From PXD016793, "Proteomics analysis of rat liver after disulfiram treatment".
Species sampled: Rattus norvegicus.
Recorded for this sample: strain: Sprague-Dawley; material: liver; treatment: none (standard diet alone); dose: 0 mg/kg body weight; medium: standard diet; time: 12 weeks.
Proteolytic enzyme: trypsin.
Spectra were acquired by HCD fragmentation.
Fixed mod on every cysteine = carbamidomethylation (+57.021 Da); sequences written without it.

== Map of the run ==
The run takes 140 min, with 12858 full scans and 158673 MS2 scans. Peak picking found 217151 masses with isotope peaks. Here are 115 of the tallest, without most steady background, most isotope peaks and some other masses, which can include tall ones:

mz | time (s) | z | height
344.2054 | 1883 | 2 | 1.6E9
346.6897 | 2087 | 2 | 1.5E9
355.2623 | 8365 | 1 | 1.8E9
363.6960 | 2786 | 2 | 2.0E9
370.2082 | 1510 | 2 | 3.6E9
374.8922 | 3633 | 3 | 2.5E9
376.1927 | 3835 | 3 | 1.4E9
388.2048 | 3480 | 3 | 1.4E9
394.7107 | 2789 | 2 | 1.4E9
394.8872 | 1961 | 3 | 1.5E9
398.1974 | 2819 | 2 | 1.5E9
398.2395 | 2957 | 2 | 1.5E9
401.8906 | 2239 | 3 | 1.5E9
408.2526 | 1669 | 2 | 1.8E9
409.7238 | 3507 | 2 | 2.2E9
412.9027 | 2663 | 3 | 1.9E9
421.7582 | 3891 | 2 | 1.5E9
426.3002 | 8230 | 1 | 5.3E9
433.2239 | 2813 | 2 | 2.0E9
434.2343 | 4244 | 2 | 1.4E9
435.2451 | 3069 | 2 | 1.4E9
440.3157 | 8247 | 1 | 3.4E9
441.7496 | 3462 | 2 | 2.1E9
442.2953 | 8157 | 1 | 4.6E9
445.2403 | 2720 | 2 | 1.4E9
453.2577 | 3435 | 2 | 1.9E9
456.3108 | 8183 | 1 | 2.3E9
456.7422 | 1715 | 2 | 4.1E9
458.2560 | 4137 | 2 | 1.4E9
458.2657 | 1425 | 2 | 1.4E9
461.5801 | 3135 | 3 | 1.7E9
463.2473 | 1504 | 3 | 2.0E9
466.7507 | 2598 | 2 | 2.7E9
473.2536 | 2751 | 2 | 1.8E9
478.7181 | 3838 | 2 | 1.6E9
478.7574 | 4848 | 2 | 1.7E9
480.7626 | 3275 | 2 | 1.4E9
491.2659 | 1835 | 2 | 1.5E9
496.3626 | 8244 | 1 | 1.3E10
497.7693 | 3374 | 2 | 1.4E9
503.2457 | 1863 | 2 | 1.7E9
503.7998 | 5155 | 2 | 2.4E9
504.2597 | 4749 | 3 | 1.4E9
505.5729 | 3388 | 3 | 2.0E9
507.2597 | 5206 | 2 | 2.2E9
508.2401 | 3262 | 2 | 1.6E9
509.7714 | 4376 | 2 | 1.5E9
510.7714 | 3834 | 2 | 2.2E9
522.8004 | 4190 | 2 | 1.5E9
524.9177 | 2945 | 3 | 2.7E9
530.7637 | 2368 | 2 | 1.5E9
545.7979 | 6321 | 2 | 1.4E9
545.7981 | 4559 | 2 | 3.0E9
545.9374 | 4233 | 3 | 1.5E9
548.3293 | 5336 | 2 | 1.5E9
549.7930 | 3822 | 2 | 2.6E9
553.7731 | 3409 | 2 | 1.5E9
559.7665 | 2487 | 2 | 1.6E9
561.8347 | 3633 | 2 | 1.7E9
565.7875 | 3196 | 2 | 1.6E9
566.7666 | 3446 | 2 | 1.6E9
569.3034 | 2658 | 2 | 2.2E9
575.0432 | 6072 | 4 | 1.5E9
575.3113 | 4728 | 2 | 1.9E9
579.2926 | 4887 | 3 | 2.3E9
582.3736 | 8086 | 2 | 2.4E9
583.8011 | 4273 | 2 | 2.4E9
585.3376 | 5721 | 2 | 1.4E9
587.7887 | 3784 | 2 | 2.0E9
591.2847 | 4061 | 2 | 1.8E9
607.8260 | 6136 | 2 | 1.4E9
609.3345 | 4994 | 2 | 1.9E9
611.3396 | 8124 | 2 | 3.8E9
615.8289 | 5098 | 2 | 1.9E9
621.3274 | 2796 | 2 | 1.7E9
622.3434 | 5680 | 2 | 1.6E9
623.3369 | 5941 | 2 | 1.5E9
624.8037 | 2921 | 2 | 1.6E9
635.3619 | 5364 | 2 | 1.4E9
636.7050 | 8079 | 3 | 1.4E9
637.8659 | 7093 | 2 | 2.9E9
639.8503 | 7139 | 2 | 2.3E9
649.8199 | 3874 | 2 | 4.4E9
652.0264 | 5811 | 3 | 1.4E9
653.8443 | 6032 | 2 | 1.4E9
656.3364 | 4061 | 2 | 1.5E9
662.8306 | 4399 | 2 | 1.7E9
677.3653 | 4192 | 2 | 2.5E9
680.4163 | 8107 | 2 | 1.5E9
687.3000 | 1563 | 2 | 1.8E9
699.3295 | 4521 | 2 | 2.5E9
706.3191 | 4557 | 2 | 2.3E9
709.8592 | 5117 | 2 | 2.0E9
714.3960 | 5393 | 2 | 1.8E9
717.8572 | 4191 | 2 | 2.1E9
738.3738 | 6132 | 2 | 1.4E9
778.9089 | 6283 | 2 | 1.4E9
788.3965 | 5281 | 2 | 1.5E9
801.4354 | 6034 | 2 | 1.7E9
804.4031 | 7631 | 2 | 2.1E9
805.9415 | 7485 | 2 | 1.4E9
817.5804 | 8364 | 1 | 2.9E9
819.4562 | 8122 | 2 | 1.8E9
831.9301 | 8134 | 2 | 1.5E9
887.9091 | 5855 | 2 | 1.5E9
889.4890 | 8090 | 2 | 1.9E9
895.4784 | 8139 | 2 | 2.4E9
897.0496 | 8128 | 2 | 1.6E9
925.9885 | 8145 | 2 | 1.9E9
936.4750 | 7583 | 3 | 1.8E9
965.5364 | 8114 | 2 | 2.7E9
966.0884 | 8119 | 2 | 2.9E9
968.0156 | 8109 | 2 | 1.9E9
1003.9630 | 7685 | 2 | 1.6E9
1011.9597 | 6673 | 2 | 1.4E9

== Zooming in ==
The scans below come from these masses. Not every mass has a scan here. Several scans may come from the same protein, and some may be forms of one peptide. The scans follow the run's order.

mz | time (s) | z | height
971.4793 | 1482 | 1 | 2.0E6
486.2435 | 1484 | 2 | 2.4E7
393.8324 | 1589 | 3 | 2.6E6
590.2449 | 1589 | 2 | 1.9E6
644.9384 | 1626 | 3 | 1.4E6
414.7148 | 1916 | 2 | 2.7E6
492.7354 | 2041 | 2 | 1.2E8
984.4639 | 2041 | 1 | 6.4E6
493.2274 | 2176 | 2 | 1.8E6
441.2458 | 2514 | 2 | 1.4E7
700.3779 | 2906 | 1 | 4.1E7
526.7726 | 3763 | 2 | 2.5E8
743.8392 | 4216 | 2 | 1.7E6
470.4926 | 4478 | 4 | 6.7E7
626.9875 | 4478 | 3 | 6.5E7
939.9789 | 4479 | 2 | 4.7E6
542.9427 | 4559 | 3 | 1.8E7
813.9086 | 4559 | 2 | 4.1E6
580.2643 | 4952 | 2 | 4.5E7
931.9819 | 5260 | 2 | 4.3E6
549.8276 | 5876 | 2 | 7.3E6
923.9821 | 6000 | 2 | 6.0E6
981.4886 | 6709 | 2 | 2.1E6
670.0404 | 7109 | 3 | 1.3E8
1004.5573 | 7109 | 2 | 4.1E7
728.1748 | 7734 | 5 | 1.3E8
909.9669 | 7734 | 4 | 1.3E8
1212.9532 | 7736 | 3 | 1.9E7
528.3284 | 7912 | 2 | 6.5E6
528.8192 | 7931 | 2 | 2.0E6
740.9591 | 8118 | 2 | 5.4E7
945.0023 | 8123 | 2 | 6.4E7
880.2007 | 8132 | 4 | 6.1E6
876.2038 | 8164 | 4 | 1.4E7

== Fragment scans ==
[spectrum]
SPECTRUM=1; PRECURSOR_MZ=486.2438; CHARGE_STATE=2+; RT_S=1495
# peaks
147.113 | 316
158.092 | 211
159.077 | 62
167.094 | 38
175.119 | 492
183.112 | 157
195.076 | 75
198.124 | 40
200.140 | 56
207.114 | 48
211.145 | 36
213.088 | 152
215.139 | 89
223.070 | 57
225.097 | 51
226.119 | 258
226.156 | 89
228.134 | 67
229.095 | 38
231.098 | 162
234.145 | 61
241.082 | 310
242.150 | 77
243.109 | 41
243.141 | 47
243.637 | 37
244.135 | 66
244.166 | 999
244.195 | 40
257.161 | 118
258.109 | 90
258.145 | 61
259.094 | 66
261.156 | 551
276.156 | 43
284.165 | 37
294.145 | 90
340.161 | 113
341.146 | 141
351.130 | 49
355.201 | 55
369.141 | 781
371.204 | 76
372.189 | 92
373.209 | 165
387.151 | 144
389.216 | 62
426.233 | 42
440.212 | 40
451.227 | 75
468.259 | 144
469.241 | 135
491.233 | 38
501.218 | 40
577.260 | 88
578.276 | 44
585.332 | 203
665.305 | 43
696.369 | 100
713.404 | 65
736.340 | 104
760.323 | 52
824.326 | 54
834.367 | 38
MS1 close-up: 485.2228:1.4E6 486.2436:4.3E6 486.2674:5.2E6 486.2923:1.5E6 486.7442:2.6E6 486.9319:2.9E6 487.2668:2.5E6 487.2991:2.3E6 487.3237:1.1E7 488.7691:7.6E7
Ranking:
1. EEQVPQNK	99%
Protein: L-lactate dehydrogenase A chain (Ldha, P04642)
Peak identities: y1 at 147.11; a2 at 231.10; b2-H2O at 241.08; y4++ at 243.64; b2 at 259.09; y2 at 261.16; internal PQN at 340.16; b3-H2O at 369.14; y3-H2O at 371.20; y3-NH3 at 372.19; b3 at 387.15; y3 at 389.22; y4-H2O at 468.26; y4-NH3 at 469.24; y5 at 585.33; y6-NH3 at 696.37; y6 at 713.40

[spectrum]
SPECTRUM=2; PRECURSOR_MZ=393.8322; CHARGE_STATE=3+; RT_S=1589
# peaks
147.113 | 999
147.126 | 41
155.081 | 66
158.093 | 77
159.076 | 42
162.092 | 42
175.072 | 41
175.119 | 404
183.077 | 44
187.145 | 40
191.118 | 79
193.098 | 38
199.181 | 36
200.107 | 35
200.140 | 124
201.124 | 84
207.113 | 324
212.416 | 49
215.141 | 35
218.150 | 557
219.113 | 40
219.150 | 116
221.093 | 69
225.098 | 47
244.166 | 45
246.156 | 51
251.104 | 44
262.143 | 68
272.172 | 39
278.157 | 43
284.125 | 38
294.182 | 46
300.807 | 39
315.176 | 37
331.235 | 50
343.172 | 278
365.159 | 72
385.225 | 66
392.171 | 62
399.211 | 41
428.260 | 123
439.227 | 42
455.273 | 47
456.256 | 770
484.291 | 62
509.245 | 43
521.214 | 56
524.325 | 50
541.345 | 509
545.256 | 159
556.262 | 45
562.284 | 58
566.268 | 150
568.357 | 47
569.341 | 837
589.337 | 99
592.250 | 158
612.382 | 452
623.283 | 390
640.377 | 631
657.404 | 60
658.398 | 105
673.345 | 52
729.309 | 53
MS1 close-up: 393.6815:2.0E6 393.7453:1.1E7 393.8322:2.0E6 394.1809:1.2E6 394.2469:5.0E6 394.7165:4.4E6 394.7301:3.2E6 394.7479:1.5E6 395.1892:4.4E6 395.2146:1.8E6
Ranking:
1. SFSEHAECGR	90%
Protein: N-terminal asparagine amidase (Ntan1, Q5BK79)
Peak identities: y1-NH3 at 158.09; y1 at 175.12; a2 at 207.11; y6++ at 365.16; y3 at 392.17; y4 at 521.21; y5 at 592.25; y6 at 729.31

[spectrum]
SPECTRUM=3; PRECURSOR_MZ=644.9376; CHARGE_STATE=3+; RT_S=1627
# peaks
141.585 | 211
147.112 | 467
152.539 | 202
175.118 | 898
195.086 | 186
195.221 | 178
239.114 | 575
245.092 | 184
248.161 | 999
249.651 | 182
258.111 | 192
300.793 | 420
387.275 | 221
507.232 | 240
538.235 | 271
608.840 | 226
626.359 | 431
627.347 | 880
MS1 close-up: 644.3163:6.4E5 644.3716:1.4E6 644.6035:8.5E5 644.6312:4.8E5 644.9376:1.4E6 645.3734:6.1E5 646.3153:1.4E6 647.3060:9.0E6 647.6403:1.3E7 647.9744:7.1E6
Ranking:
1. HTGNGATCLTHCDGSDTK at M+1	90%
Protein: N-terminal asparagine amidase (Ntan1, Q5BK79)
Peak identities: y1 at 147.11; b2 at 239.11; y2 at 248.16; y5 at 507.23; b6 at 538.24

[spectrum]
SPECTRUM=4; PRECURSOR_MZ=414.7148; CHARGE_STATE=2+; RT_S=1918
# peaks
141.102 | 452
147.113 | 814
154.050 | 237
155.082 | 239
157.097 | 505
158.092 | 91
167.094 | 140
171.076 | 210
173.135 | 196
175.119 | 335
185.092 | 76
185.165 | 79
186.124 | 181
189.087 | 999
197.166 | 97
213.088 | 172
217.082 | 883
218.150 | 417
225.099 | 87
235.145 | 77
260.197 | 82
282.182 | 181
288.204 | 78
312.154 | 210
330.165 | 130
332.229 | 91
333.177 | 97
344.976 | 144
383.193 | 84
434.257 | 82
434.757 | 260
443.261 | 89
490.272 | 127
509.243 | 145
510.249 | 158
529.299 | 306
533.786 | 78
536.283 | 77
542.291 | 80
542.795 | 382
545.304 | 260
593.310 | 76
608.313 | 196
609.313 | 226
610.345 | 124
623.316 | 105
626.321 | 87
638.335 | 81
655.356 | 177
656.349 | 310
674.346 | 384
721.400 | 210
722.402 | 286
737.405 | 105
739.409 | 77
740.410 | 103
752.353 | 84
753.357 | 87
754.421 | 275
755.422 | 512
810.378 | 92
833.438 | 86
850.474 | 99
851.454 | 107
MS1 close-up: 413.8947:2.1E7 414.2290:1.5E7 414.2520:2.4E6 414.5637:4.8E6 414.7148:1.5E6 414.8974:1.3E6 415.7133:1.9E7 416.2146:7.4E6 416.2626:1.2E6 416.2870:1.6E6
Ranking:
1. GPEEQLR	85%
Protein: N-terminal asparagine amidase (Ntan1, Q5BK79)
Peak identities: b2 at 155.08; y1-NH3 at 158.09; y1 at 175.12; y2 at 288.20; y4 at 545.30; y5 at 674.35

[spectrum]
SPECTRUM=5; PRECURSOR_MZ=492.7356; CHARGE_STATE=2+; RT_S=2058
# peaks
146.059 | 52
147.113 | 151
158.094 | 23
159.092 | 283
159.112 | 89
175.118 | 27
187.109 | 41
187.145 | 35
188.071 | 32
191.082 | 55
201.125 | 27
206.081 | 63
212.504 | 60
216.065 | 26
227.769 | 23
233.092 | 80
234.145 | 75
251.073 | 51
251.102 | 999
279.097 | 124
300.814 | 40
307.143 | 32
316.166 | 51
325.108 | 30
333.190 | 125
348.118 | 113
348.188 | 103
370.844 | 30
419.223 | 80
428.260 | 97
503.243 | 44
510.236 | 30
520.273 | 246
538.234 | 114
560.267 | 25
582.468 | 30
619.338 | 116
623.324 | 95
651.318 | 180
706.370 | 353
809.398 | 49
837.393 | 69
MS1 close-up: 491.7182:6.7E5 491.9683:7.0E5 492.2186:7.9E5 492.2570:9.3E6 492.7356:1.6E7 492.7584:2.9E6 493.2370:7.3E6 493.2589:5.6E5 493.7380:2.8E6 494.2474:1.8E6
Ranking:
1. DYSVTANSK	99%
Protein: L-lactate dehydrogenase A chain (Ldha, P04642) (or a close relative)
Peak identities: y1 at 147.11; internal SV-CO at 159.11; internal SV at 187.11; internal VT at 201.13; y2 at 234.15; a2 at 251.10; b2 at 279.10; b3-H2O at 348.12; y3 at 348.19; y4 at 419.22; y5-NH3 at 503.24; y5 at 520.27; y6 at 619.34; y7 at 706.37

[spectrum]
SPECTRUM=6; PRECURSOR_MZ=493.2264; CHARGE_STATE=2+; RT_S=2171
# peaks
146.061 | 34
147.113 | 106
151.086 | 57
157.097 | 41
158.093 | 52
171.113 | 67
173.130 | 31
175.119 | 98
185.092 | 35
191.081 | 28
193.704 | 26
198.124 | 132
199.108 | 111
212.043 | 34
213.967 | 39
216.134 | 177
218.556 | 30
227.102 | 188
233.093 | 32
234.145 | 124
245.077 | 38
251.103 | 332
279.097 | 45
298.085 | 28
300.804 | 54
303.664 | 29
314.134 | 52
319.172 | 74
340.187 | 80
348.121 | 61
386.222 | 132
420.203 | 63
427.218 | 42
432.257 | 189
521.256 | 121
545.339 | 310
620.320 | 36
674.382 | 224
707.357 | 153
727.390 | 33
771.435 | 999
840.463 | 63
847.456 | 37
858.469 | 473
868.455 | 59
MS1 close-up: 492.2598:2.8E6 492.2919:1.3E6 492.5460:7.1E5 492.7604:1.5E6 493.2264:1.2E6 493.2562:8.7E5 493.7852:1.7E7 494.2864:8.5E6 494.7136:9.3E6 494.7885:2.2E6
Relative to scan 5, this peptide measures about 0.98 Da heavier. Shared peaks include scan 5's b2, y1 and y2. Moved by the same mass: scan 5's y5 to 521.26, y6 to 620.32, y7 to 707.36.
Ranking:
1. DYSVTAN(+0.98)SK	98%
Protein: L-lactate dehydrogenase A chain (Ldha, P04642) (or a close relative)
Peak identities: y1 at 147.11; y2-H2O at 216.13; y2 at 234.15; a2 at 251.10; b2 at 279.10; b3-H2O at 348.12; y5 at 521.26; y6 at 620.32; y7 at 707.36

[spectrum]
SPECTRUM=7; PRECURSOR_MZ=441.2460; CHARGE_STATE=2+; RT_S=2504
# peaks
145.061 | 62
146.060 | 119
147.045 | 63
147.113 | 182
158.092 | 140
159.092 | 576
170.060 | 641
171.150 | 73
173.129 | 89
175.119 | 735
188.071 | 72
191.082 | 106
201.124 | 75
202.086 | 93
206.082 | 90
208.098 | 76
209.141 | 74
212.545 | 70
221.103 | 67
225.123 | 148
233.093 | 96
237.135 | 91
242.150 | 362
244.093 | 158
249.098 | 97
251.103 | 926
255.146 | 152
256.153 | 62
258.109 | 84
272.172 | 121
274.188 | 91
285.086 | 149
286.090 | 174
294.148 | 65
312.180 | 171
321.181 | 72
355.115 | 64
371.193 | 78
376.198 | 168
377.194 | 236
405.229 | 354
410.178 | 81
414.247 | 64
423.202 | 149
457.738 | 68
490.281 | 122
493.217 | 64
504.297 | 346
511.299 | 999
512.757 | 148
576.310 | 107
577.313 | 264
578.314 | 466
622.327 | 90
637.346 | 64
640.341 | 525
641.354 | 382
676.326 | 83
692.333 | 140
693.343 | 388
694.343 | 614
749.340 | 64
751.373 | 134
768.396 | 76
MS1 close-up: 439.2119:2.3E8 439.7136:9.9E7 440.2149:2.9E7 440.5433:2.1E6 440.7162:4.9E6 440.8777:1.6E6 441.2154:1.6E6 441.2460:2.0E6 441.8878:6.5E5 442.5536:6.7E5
Ranking:
1. LQEPAAPR	99%
Protein: Similar to acetyl-coA dehydrogenase-related (111.6 kD) (5G231) (Predicted) (RGD1310159_predicted, A6J1D4)
Peak identities: y1-NH3 at 158.09; y1 at 175.12; b2-NH3 at 225.12; b2 at 242.15; y2-NH3 at 255.15; y5++ at 256.15; y2 at 272.17; b3 at 371.19; y4 at 414.25; y5 at 511.30; y6-H2O at 622.33; y6 at 640.34; y7-NH3 at 751.37; y7 at 768.40

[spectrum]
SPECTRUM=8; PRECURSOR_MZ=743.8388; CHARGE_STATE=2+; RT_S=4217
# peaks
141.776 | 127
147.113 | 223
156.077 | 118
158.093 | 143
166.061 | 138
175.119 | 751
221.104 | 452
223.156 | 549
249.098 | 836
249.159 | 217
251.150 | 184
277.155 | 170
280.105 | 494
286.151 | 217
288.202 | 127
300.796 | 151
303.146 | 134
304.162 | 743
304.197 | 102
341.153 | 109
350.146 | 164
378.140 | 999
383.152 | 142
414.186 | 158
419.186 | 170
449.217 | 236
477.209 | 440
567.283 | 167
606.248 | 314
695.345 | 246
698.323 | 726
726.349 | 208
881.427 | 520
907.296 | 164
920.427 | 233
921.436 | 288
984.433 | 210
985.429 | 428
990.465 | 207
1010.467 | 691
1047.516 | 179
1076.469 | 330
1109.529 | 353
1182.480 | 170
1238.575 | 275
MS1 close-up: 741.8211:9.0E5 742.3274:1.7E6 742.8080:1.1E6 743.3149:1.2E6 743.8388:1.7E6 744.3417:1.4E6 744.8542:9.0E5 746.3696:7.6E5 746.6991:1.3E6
Ranking:
1. (-17.03)-QHEVEWQTYQR	99%
Protein: Transmembrane protein 62 (Tmem62, A0A8I6A4E5)
Peak identities: y1-NH3 at 158.09; y1 at 175.12; a2 at 221.10; b2 at 249.10; y2-NH3 at 286.15; a3 at 350.15; b3 at 378.14; y3-NH3 at 449.22; b4 at 477.21; y4 at 567.28; b5 at 606.25; y5 at 695.35; y6 at 881.43; y7 at 1010.47; y8 at 1109.53; y9 at 1238.58

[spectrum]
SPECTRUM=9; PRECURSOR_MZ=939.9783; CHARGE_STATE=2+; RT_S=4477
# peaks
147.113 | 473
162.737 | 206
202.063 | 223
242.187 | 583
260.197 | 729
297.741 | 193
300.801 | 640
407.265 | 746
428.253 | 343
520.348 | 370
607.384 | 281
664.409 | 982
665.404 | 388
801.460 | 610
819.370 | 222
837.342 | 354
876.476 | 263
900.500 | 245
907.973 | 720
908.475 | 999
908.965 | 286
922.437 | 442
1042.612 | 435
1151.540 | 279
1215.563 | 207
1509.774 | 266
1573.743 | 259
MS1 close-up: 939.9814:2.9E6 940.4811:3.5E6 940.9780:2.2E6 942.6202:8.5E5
Ranking:
1. LKGEM(+15.99)M(+15.99)DLQHGSLFLK	99%
Protein: L-lactate dehydrogenase A chain (Ldha, P04642)
Peak identities: y1 at 147.11; b2 at 242.19; y2 at 260.20; y3 at 407.27; b4 at 428.25; y4 at 520.35; y5 at 607.38; y6 at 664.41; y7 at 801.46; y14++ at 819.37; b7 at 837.34; p-CH4SO++ at 907.97; p-CH4SO++ isotope at 908.48; y9 at 1042.61; b10 at 1215.56

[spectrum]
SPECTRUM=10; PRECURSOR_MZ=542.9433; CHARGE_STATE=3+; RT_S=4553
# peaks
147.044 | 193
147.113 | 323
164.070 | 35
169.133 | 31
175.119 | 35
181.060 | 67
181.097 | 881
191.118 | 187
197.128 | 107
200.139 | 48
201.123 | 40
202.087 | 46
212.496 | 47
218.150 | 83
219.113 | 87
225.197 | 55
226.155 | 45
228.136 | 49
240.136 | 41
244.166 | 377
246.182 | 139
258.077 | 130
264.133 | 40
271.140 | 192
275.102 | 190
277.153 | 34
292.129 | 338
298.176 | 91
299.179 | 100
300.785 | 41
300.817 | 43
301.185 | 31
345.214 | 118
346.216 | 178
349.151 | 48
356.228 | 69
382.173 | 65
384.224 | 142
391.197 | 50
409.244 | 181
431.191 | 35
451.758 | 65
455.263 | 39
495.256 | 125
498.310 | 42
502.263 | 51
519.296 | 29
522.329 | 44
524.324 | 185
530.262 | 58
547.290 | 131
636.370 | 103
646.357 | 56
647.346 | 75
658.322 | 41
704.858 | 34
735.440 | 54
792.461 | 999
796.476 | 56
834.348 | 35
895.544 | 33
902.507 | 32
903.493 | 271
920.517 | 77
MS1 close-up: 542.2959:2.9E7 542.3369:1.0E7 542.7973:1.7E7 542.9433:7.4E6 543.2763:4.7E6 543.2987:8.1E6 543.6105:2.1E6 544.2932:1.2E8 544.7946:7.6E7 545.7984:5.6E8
Ranking:
1. FADGPDEVHQLTVAK	90%
Protein: Similar to acetyl-coA dehydrogenase-related (111.6 kD) (5G231) (Predicted) (RGD1310159_predicted, A6J1D4)
Peak identities: y1 at 147.11; a2 at 191.12; y2-H2O at 200.14; y2-NH3 at 201.12; y2 at 218.15; b2 at 219.11; y12++ at 647.35; y13++ at 704.86; y7 at 796.48; y8 at 895.54
Likely also present: YQGVNLYVK, 2+, precursor 542.30. Ions: y2 at 246.18; b2 at 292.13; b3 at 349.15; y3 at 409.24; y4 at 522.33; y5 at 636.37; y6 at 735.44; y7 at 792.46; y8 at 920.52

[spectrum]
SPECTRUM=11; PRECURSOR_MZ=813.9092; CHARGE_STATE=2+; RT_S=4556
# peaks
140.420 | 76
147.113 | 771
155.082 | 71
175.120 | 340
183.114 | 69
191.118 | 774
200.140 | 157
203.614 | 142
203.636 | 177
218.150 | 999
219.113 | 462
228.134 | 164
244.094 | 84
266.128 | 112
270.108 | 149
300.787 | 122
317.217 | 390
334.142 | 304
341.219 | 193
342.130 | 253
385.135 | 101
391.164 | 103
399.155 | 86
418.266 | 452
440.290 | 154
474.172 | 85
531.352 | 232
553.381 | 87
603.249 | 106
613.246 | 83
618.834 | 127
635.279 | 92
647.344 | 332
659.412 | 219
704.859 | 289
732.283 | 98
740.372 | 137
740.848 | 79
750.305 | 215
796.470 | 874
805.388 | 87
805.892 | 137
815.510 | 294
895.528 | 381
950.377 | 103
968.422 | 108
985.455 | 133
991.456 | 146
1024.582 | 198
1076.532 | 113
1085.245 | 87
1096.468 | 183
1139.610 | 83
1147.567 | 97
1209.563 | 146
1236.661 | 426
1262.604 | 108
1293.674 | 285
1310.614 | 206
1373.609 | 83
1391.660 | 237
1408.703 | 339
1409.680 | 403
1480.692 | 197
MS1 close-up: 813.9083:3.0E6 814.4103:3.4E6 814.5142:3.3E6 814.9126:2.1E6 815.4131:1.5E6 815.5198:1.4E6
The same neutral mass as scan 10, at another charge and at about the same time. Shared peaks include that scan's b2, y1, y2, y7, y8, y12++ and y13++.
Ranking:
1. FADGPDEVHQLTVAK	99%
Protein: Similar to acetyl-coA dehydrogenase-related (111.6 kD) (5G231) (Predicted) (RGD1310159_predicted, A6J1D4)
Peak identities: y1 at 147.11; internal GP at 155.08; a2 at 191.12; y2-H2O at 200.14; y2 at 218.15; b2 at 219.11; internal ADG at 244.09; internal HQ at 266.13; internal DGP at 270.11; y3 at 317.22; b3 at 334.14; internal PDE at 342.13; internal DGPD at 385.14; b4 at 391.16; internal GPDE at 399.16; y4 at 418.27; y5 at 531.35; b6 at 603.25; y11++ at 618.83; y12++ at 647.34; y6 at 659.41; y13++ at 704.86; b7 at 732.28; y14++ at 740.37; b14++ at 740.85; y7 at 796.47; p-NH3++ at 805.39; p-NH3++ isotope at 805.89; y8 at 895.53; b9 at 968.42; y9 at 1024.58; b10 at 1096.47; y10 at 1139.61; b11 at 1209.56; y11 at 1236.66; y12 at 1293.67; b12 at 1310.61; b13-H2O at 1391.66; y13 at 1408.70; b13 at 1409.68; b14 at 1480.69

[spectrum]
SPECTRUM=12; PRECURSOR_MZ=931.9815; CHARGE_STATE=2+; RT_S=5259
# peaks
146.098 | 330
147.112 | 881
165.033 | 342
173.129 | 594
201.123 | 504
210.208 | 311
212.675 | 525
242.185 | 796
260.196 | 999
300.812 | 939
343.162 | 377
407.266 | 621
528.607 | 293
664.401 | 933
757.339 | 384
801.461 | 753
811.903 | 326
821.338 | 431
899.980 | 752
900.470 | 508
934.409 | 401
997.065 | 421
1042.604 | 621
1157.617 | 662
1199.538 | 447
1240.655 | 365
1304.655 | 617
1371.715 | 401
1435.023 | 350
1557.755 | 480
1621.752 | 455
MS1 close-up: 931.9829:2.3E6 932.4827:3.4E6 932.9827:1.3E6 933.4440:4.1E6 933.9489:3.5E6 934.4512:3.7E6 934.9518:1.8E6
Against scan 9, this peptide measures about 15.99 Da lighter. Shared peaks include that scan's b2, y1, y2, y3, y6, y7 and y9. Shifted by that mass: scan 9's b7 to 821.34.
Ranking:
1. LKGEM(+15.99)MDLQHGSLFLK	50%
2. LKGEMM(+15.99)DLQHGSLFLK	50%
Protein: L-lactate dehydrogenase A chain (Ldha, P04642)
Peak identities (best match): y1 at 147.11; internal SL-CO at 173.13; internal SL at 201.12; b2 at 242.19; y2 at 260.20; y3 at 407.27; y6 at 664.40; y7 at 801.46; b7 at 821.34; p-CH4SO++ at 899.98; y9 at 1042.60; y10 at 1157.62; b10 at 1199.54; y14 at 1621.75

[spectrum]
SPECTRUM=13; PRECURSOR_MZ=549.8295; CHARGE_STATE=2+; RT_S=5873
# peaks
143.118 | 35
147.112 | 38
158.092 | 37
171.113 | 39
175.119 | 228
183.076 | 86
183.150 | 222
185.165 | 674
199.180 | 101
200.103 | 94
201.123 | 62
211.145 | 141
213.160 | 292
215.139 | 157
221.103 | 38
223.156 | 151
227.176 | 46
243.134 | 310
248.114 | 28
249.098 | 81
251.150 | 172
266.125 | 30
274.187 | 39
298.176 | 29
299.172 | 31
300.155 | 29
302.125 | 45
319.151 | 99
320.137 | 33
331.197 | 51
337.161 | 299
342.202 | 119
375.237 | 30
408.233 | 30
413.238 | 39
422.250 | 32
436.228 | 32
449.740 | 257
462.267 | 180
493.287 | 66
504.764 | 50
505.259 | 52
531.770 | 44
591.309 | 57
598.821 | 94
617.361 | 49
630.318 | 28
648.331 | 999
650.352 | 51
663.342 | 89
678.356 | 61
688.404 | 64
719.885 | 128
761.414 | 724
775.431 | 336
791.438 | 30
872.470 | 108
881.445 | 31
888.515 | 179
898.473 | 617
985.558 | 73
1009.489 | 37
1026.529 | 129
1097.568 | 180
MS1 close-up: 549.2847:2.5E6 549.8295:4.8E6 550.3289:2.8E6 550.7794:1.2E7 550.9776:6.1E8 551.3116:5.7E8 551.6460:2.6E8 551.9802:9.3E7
Ranking:
1. LPLSATELVR	99%
Protein: N-terminal asparagine amidase (Ntan1, Q5BK79)
Peak identities: y1-NH3 at 158.09; y1 at 175.12; a2 at 183.15; b2 at 211.15; y2 at 274.19; y9++ at 493.29; y5 at 617.36; y6 at 688.40; y7 at 775.43; y8 at 888.52

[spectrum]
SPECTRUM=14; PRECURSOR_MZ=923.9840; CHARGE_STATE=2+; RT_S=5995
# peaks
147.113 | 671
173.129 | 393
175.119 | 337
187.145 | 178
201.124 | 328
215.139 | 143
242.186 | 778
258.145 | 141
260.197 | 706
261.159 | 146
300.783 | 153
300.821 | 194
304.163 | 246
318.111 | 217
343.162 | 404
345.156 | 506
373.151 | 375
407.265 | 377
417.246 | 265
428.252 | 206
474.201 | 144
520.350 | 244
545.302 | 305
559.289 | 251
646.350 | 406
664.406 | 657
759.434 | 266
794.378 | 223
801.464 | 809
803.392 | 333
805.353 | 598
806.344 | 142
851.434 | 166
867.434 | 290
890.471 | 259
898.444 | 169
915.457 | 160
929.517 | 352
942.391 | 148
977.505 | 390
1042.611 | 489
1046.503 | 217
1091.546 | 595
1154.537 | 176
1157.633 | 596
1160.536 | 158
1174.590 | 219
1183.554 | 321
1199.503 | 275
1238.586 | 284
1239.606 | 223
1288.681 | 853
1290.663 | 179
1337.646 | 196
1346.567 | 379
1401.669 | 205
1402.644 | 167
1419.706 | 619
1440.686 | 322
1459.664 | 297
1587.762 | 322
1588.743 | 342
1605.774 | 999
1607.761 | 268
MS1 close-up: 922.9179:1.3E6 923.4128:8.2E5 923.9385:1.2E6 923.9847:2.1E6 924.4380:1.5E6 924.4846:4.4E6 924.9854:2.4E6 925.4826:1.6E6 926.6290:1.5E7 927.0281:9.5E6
Relative to scan 9, the neutral mass is about 31.99 Da lighter. The peaks in common include scan 9's b4, y1, y2, y3, y4, y6, y7 and y9. Moved by the same mass, divided by the ion's charge: scan 9's b7 to 805.35, b10 to 1183.55, y14++ to 803.39.
Ranking:
1. LKGEMMDLQHGSLFLK	99%
Protein: L-lactate dehydrogenase A chain (Ldha, P04642)
Peak identities: y1 at 147.11; b2 at 242.19; internal GSL at 258.15; y2 at 260.20; internal LF at 261.16; internal GEM at 318.11; y3 at 407.27; b4 at 428.25; y4 at 520.35; b5 at 559.29; y6 at 664.41; b14++ at 794.38; y7 at 801.46; y14++ at 803.39; b7 at 805.35; y15++ at 867.43; p-NH3++ at 915.46; y8 at 929.52; y9 at 1042.61; b9 at 1046.50; y10 at 1157.63; b10 at 1183.55; y11 at 1288.68; y12 at 1419.71; b13 at 1440.69; b14 at 1587.76; y14-NH3 at 1588.74; y14 at 1605.77
Likely also present: SLSGTYM(+15.99)NSMLTQIER, 2+, precursor 923.94. Ions: y1 at 175.12; b2 at 201.12; y2 at 304.16; y3 at 417.25; y4 at 545.30; y5 at 646.35; y6 at 759.43; y7 at 890.47; y8 at 977.51; y9 at 1091.55; y10 at 1238.59

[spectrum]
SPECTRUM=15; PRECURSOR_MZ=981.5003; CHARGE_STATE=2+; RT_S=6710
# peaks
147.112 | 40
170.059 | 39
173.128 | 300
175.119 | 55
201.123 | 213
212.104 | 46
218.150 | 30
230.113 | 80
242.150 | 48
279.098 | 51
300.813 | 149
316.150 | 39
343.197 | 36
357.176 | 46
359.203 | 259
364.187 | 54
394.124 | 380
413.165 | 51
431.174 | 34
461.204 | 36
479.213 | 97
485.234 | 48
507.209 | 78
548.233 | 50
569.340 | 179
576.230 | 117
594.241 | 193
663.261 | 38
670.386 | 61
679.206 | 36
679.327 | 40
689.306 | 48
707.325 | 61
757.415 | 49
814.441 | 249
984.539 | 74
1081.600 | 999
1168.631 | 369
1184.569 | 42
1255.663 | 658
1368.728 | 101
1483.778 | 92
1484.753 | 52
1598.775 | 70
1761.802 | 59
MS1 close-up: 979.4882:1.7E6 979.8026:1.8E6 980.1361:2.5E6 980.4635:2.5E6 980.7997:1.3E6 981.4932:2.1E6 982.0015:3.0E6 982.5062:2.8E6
Ranking:
1. SIYDDISSPGLGSTPLPSR	90%
Protein: Nucleoporin NUP35 (Nup35, Q68FY1)
Peak identities: a2 at 173.13; y1 at 175.12; b2 at 201.12; internal YD at 279.10; internal DIS at 316.15; y3 at 359.20; b3 at 364.19; internal YDD at 394.12; internal DDIS at 431.17; b4-H2O at 461.20; b4 at 479.21; internal IYDD at 507.21; y5 at 569.34; b5-H2O at 576.23; b5 at 594.24; y6 at 670.39; a6 at 679.33; b6 at 707.33; y7 at 757.42; y8 at 814.44; y10 at 984.54; y11 at 1081.60; y12 at 1168.63; y13 at 1255.66; y15 at 1483.78

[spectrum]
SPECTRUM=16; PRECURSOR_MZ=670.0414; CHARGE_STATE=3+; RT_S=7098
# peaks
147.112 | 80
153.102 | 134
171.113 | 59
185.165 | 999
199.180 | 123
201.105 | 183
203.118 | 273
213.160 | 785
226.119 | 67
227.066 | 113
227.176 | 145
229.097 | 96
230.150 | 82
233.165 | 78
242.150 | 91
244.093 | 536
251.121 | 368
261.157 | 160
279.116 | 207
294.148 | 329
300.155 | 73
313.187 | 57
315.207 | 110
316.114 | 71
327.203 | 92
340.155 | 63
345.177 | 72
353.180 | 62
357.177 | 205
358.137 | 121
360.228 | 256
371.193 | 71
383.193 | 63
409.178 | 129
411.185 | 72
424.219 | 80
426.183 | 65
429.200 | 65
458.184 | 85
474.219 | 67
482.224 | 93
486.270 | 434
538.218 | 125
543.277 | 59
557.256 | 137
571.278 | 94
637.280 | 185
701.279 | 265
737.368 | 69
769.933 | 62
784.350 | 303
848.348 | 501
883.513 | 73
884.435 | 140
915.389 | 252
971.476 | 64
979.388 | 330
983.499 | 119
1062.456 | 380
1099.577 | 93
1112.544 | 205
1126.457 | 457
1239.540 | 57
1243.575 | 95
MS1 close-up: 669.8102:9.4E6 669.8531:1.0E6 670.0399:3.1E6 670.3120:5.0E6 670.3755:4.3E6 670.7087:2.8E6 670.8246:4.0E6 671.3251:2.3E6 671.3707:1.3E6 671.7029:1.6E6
Ranking:
1. DQLIVNLLKEEQVPQNK	99%
Protein: L-lactate dehydrogenase A chain (Ldha, P04642)
Peak identities: y1 at 147.11; b2-NH3 at 227.07; b2 at 244.09; y2 at 261.16; b3-NH3 at 340.16; b3 at 357.18; y4 at 486.27; y13++ at 769.93; y8 at 971.48; y9 at 1099.58
Likely also present: VLFMFYEDM(+15.99)K, 2+, precursor 669.81. Ions: b2 at 213.16; y2 at 294.15; b3 at 360.23; y3 at 409.18; y4 at 538.22; y5 at 701.28; y6 at 848.35; y7 at 979.39; y8 at 1126.46; y9 at 1239.54

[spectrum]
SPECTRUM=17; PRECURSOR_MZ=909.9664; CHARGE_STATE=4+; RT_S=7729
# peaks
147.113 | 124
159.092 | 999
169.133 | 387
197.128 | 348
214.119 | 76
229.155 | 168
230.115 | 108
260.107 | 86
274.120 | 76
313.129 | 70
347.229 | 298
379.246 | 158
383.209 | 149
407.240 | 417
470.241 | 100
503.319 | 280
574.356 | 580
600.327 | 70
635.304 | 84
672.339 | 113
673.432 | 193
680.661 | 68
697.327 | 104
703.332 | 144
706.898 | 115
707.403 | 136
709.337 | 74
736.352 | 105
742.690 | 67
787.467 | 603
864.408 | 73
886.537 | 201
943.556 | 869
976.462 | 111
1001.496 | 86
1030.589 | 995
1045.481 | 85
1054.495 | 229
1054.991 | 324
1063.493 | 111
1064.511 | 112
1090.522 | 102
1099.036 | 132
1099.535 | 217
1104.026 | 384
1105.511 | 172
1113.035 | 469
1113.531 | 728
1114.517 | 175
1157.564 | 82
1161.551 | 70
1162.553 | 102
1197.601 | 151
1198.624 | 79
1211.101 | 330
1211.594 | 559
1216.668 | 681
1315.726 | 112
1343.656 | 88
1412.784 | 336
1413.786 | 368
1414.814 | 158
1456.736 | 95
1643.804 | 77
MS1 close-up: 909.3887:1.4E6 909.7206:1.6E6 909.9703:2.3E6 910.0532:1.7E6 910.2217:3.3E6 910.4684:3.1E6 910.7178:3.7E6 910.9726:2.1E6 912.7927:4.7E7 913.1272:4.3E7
Ranking:
1. LGVHPLSCHGWVLGEHGDSSVPVWSGVNVAGVSLK	99%
Protein: L-lactate dehydrogenase A chain (Ldha, P04642)
Peak identities: y1 at 147.11; imm W at 159.09; internal VP-CO at 169.13; internal VP at 197.13; internal VN at 214.12; internal WS at 274.12; y3 at 347.23; a4 at 379.25; internal PVW at 383.21; b4 at 407.24; internal PVWS at 470.24; y5 at 503.32; y6 at 574.36; y12-NH3++ at 600.33; b12++ at 672.34; y7 at 673.43; y14++ at 706.90; y14++ isotope at 707.40; b20+++ at 709.34; y8 at 787.47; y9 at 886.54; y10 at 943.56; b18++ at 976.46; b9 at 1001.50; y11 at 1030.59; b20-H2O++ at 1054.50; b20-H2O++ isotope at 1054.99; b20++ at 1063.49; b31+++ at 1064.51; b21-H2O++ at 1104.03; b21++ at 1113.04; b21++ isotope at 1113.53; b22++ at 1161.55; b23++ at 1211.10; b23++ isotope at 1211.59; y12 at 1216.67; y13 at 1315.73; b12 at 1343.66; y14 at 1412.78; y14 isotope at 1413.79; b13 at 1456.74

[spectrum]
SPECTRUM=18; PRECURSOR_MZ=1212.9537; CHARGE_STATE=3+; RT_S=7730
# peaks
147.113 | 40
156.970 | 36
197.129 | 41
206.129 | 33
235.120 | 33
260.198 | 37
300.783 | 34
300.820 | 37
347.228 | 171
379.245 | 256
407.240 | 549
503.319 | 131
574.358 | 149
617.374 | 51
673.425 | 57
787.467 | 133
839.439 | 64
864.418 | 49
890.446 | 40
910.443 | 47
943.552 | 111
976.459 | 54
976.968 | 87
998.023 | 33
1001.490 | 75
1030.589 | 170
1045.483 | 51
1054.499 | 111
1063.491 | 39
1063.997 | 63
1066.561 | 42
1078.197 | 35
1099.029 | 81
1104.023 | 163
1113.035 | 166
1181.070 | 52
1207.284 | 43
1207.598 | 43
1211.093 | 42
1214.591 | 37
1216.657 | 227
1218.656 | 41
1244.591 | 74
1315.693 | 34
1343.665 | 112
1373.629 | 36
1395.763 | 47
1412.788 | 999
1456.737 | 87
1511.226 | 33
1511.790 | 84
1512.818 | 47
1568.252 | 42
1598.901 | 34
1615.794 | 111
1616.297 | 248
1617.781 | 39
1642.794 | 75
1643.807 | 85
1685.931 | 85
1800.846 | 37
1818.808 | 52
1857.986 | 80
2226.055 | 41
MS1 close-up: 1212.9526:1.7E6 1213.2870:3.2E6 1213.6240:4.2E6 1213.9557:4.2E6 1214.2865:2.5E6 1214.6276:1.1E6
The same neutral mass as scan 17, in a different charge state and at about the same time. Shared peaks include scan 17's y5, y6, y7, y8, y10, y11, y12 and y14.
Ranking:
1. LGVHPLSCHGWVLGEHGDSSVPVWSGVNVAGVSLK	99%
Protein: L-lactate dehydrogenase A chain (Ldha, P04642)
Peak identities: y1 at 147.11; internal VP at 197.13; internal HP at 235.12; y2 at 260.20; y3 at 347.23; a4 at 379.25; b4 at 407.24; y5 at 503.32; y6 at 574.36; b6 at 617.37; y7 at 673.43; y8 at 787.47; b16++ at 890.45; y10 at 943.55; b18++ at 976.46; b18++ isotope at 976.97; y20++ at 998.02; b9 at 1001.49; y11 at 1030.59; b20-H2O++ at 1054.50; b20++ at 1063.49; b20++ isotope at 1064.00; b21-H2O++ at 1104.02; b21++ at 1113.04; p-NH3+++ at 1207.28; b23++ at 1211.09; y12 at 1216.66; b11 at 1244.59; b12 at 1343.67; y14-NH3 at 1395.76; y14 at 1412.79; b13 at 1456.74; y16 at 1598.90; y31++ at 1615.79; y31++ isotope at 1616.30; b15 at 1642.79; b15 isotope at 1643.81; y17 at 1685.93; y19 at 1857.99

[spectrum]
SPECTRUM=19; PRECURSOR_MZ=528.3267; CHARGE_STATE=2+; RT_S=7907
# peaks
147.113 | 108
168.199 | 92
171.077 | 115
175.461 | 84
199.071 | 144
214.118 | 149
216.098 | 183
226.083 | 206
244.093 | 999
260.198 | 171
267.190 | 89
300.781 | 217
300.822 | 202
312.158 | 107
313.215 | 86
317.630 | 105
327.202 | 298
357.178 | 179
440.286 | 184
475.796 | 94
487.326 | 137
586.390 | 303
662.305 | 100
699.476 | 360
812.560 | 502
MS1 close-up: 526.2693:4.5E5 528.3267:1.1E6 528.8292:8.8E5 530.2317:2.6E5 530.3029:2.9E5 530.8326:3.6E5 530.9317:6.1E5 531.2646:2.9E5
Relative to scan 16, this peptide measures about 952.46 Da lighter. The peaks in common include that scan's b2, b3 and y1.
Ranking:
1. DQLIVNLLK	99%
Protein: L-lactate dehydrogenase A chain (Ldha, P04642)
Peak identities: y1 at 147.11; internal VN at 214.12; a2 at 216.10; b2-H2O at 226.08; b2 at 244.09; y2 at 260.20; internal IVN at 327.20; b3 at 357.18; internal LIVN at 440.29; y4 at 487.33; y5 at 586.39; y6 at 699.48; y7 at 812.56

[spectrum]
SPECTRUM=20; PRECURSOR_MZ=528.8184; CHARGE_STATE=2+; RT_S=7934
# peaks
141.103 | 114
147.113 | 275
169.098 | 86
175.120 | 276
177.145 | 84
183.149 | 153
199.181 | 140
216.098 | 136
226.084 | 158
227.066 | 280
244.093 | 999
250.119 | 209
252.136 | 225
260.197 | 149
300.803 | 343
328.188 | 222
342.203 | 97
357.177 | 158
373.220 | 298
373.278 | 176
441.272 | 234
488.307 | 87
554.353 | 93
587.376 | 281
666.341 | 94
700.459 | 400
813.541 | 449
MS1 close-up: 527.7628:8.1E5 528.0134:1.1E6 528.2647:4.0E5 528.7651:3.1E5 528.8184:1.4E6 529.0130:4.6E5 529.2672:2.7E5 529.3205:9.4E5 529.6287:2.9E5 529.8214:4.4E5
Against scan 19, the neutral mass is about 0.98 Da heavier. Shared peaks include that scan's b2, b3, y1 and y2. Moved by the same mass: that scan's y4 to 488.31, y5 to 587.38, y6 to 700.46, y7 to 813.54.
Ranking:
1. DQLIVN(+0.98)LLK	99%
Protein: L-lactate dehydrogenase A chain (Ldha, P04642)
Peak identities: y1 at 147.11; a2 at 216.10; b2-H2O at 226.08; b2-NH3 at 227.07; b2 at 244.09; y2 at 260.20; internal IVN(+0.98) at 328.19; internal N(+0.98)LL at 342.20; b3 at 357.18; y3 at 373.28; internal LIVN(+0.98) at 441.27; y4 at 488.31; y5 at 587.38; b6-H2O at 666.34; y6 at 700.46; y7 at 813.54

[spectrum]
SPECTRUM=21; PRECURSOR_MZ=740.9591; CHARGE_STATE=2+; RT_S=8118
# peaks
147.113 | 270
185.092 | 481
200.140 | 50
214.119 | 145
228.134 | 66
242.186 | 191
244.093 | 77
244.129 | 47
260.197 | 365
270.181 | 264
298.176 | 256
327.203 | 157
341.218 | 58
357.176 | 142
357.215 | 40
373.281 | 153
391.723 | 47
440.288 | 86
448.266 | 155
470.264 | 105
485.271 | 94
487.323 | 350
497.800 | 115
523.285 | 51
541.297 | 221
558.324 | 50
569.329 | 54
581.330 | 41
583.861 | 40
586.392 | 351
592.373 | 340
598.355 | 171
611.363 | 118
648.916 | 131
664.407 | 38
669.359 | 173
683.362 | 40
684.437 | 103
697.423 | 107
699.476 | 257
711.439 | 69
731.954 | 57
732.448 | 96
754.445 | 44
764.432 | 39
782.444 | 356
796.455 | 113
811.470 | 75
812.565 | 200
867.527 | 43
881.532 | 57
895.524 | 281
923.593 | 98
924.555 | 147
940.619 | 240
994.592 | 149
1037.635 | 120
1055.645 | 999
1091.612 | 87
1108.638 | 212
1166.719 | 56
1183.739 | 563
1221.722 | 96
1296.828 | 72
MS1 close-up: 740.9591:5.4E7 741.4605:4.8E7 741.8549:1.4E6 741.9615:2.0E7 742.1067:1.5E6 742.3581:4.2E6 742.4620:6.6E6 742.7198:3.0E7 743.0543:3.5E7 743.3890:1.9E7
Compared with scan 19, this peptide measures about 425.26 Da heavier. Recurring here: scan 19's y1, y2, y4, y5, y6 and y7. Shifted by that mass: that scan's b2 to 669.36 (b6 here), b3 to 782.44 (b7 here).
Ranking:
1. (+42.01)-AALKDQLIVNLLK	99%
Protein: L-lactate dehydrogenase A chain (Ldha, P04642)
Peak identities: y1 at 147.11; b2 at 185.09; internal NL-CO at 200.14; internal VN at 214.12; internal NL at 228.13; y2-H2O at 242.19; internal DQ at 244.09; internal KD at 244.13; y2 at 260.20; a3 at 270.18; b3 at 298.18; internal IVN at 327.20; internal NLL at 341.22; internal DQL at 357.18; internal LKD at 357.22; y3 at 373.28; b7++ at 391.72; internal LIVN at 440.29; b8++ at 448.27; internal DQLI at 470.26; internal LKDQ at 485.27; y4 at 487.32; b9++ at 497.80; b5-H2O at 523.29; b5 at 541.30; y10-NH3++ at 583.86; y5 at 586.39; y10++ at 592.37; b11++ at 611.36; y11++ at 648.92; b6 at 669.36; y12++ at 684.44; y6 at 699.48; p-H2O++ at 731.95; p-NH3++ at 732.45; a7 at 754.45; b7-H2O at 764.43; b7 at 782.44; y7 at 812.57; a8 at 867.53; b8 at 895.52; y8-NH3 at 923.59; y8 at 940.62; b9 at 994.59; y9-H2O at 1037.64; y9 at 1055.65; b10-NH3 at 1091.61; b10 at 1108.64; y10-NH3 at 1166.72; y10 at 1183.74; b11 at 1221.72; y11 at 1296.83

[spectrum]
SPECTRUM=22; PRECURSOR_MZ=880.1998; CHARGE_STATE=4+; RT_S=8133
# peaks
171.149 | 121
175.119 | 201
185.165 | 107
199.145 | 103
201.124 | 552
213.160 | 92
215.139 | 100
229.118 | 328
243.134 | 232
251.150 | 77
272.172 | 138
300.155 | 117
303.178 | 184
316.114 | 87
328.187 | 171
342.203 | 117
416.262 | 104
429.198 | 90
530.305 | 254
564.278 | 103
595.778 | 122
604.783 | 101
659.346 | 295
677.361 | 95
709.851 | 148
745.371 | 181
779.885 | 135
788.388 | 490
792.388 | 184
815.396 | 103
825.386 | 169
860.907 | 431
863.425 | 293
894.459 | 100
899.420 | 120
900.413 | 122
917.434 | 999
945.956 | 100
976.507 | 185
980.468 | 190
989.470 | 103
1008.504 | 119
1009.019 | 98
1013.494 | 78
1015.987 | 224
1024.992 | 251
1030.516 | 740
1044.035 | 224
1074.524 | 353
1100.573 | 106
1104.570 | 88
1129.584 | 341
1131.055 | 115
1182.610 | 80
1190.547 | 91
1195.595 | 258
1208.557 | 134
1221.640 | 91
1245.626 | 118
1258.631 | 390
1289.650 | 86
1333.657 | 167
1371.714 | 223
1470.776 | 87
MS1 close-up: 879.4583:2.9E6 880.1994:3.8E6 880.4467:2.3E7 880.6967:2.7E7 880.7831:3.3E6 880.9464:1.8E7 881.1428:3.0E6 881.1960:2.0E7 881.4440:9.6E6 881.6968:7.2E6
Ranking:
1. DLADELALVDVIEDKLKGEM(+15.99)M(+15.99)DLQHGSLFLK	45%
2. MANVELSEGTIQVRGQSLFFREARPGNGQAVR	5%
Protein: L-lactate dehydrogenase A chain (Ldha, P04642), if the peptide is right
Peak identities (best match): a2 at 201.12; b2 at 229.12; b3 at 300.16; y20++ at 1182.61; y22++ at 1289.65

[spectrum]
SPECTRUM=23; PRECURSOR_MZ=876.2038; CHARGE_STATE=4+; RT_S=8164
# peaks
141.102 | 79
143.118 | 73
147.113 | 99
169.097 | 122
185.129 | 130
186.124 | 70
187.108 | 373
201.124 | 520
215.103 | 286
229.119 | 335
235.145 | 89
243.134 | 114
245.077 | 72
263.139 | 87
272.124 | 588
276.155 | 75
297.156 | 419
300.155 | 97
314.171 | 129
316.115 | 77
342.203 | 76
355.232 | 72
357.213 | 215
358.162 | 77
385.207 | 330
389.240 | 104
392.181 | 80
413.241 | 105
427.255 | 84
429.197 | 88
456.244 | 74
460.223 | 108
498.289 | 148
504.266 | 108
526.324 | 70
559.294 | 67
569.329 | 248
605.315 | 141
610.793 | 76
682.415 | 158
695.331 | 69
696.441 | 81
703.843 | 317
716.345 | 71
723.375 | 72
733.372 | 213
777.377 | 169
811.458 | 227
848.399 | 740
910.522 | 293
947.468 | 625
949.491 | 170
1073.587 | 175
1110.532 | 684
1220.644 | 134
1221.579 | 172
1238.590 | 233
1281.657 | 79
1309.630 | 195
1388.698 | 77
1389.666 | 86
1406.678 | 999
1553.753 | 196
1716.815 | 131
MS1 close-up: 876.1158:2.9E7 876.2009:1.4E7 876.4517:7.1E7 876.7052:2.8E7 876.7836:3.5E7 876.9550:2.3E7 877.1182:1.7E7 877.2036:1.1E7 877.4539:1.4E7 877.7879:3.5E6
Ranking:
1. DLADELALVDVIEDKLKGEMM(+15.99)DLQHGSLFLK	35%
2. DLADELALVDVIEDKLKGEM(+15.99)MDLQHGSLFLK	25%
Protein: L-lactate dehydrogenase A chain (Ldha, P04642), if the peptide is right
Peak identities (best match): y1 at 147.11; a2 at 201.12; b2 at 229.12; b3 at 300.16; y22++ at 1281.66

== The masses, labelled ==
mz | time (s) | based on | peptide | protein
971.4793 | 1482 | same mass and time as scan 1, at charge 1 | EEQVPQNK | Ldha
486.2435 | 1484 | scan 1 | EEQVPQNK | Ldha
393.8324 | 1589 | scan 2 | SFSEHAECGR | Ntan1
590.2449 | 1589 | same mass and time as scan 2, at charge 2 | SFSEHAECGR | Ntan1
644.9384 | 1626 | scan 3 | HTGNGATCLTHCDGSDTK at M+1 | Ntan1
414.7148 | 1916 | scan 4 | GPEEQLR | Ntan1
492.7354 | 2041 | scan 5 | DYSVTANSK | Ldha (or a close relative)
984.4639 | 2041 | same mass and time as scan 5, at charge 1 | DYSVTANSK | Ldha (or a close relative)
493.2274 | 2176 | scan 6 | DYSVTAN(+0.98)SK | Ldha (or a close relative)
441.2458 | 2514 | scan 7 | LQEPAAPR | Similar to acetyl-coA dehydrogenase-related (111.6 kD) (5G231) (Predicted) (A6J1D4)
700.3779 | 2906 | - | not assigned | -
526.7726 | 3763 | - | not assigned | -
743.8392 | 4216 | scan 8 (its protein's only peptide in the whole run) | (-17.03)-QHEVEWQTYQR | Tmem62 (rests on one peptide)
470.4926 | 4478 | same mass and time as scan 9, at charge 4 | LKGEM(+15.99)M(+15.99)DLQHGSLFLK | Ldha
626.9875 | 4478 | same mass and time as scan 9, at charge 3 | LKGEM(+15.99)M(+15.99)DLQHGSLFLK | Ldha
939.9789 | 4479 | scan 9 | LKGEM(+15.99)M(+15.99)DLQHGSLFLK | Ldha
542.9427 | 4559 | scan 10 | FADGPDEVHQLTVAK | Similar to acetyl-coA dehydrogenase-related (111.6 kD) (5G231) (Predicted) (A6J1D4)
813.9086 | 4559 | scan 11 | FADGPDEVHQLTVAK | Similar to acetyl-coA dehydrogenase-related (111.6 kD) (5G231) (Predicted) (A6J1D4)
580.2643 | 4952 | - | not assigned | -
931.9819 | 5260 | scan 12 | LKGEM(+15.99)MDLQHGSLFLK (site uncertain) | Ldha
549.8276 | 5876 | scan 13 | LPLSATELVR | Ntan1
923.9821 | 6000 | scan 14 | LKGEMMDLQHGSLFLK | Ldha
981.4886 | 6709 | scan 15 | SIYDDISSPGLGSTPLPSR | Nup35
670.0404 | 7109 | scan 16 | DQLIVNLLKEEQVPQNK | Ldha
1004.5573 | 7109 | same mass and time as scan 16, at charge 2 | DQLIVNLLKEEQVPQNK | Ldha
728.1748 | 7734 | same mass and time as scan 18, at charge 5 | LGVHPLSCHGWVLGEHGDSSVPVWSGVNVAGVSLK | Ldha
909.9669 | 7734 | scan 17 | LGVHPLSCHGWVLGEHGDSSVPVWSGVNVAGVSLK | Ldha
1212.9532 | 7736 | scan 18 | LGVHPLSCHGWVLGEHGDSSVPVWSGVNVAGVSLK | Ldha
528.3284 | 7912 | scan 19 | DQLIVNLLK | Ldha
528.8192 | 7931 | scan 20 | DQLIVN(+0.98)LLK | Ldha
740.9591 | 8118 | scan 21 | (+42.01)-AALKDQLIVNLLK | Ldha
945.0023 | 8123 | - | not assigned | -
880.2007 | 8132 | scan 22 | DLADELALVDVIEDKLKGEM(+15.99)M(+15.99)DLQHGSLFLK (only a guess) | Ldha, if the peptide is right
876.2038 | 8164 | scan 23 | DLADELALVDVIEDKLKGEMM(+15.99)DLQHGSLFLK (only a guess) | Ldha, if the peptide is right

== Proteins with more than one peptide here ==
- Scans 1, 5, 6, 9, 12, 14, 16, 17, 18, 19, 20 and 21: 7 peptides of L-lactate dehydrogenase A chain (Ldha, P04642). These scans cover residues 2-22, 58-73, 82-90 and 178-212 of its 332 residues. 1 of the peptides could also come from a close relative. Scans 22 and 23 may belong here too.
- Scans 2, 3, 4 and 13: 4 peptides of N-terminal asparagine amidase (Ntan1, Q5BK79). These scans cover residues 12-21, 82-99, 111-120 and 198-204 of its 309 residues.
- Scans 7, 10 and 11: 2 peptides of Similar to acetyl-coA dehydrogenase-related (111.6 kD) (5G231) (Predicted) (RGD1310159_predicted, A6J1D4). These scans cover residues 653-667 and 676-683 of its 684 residues.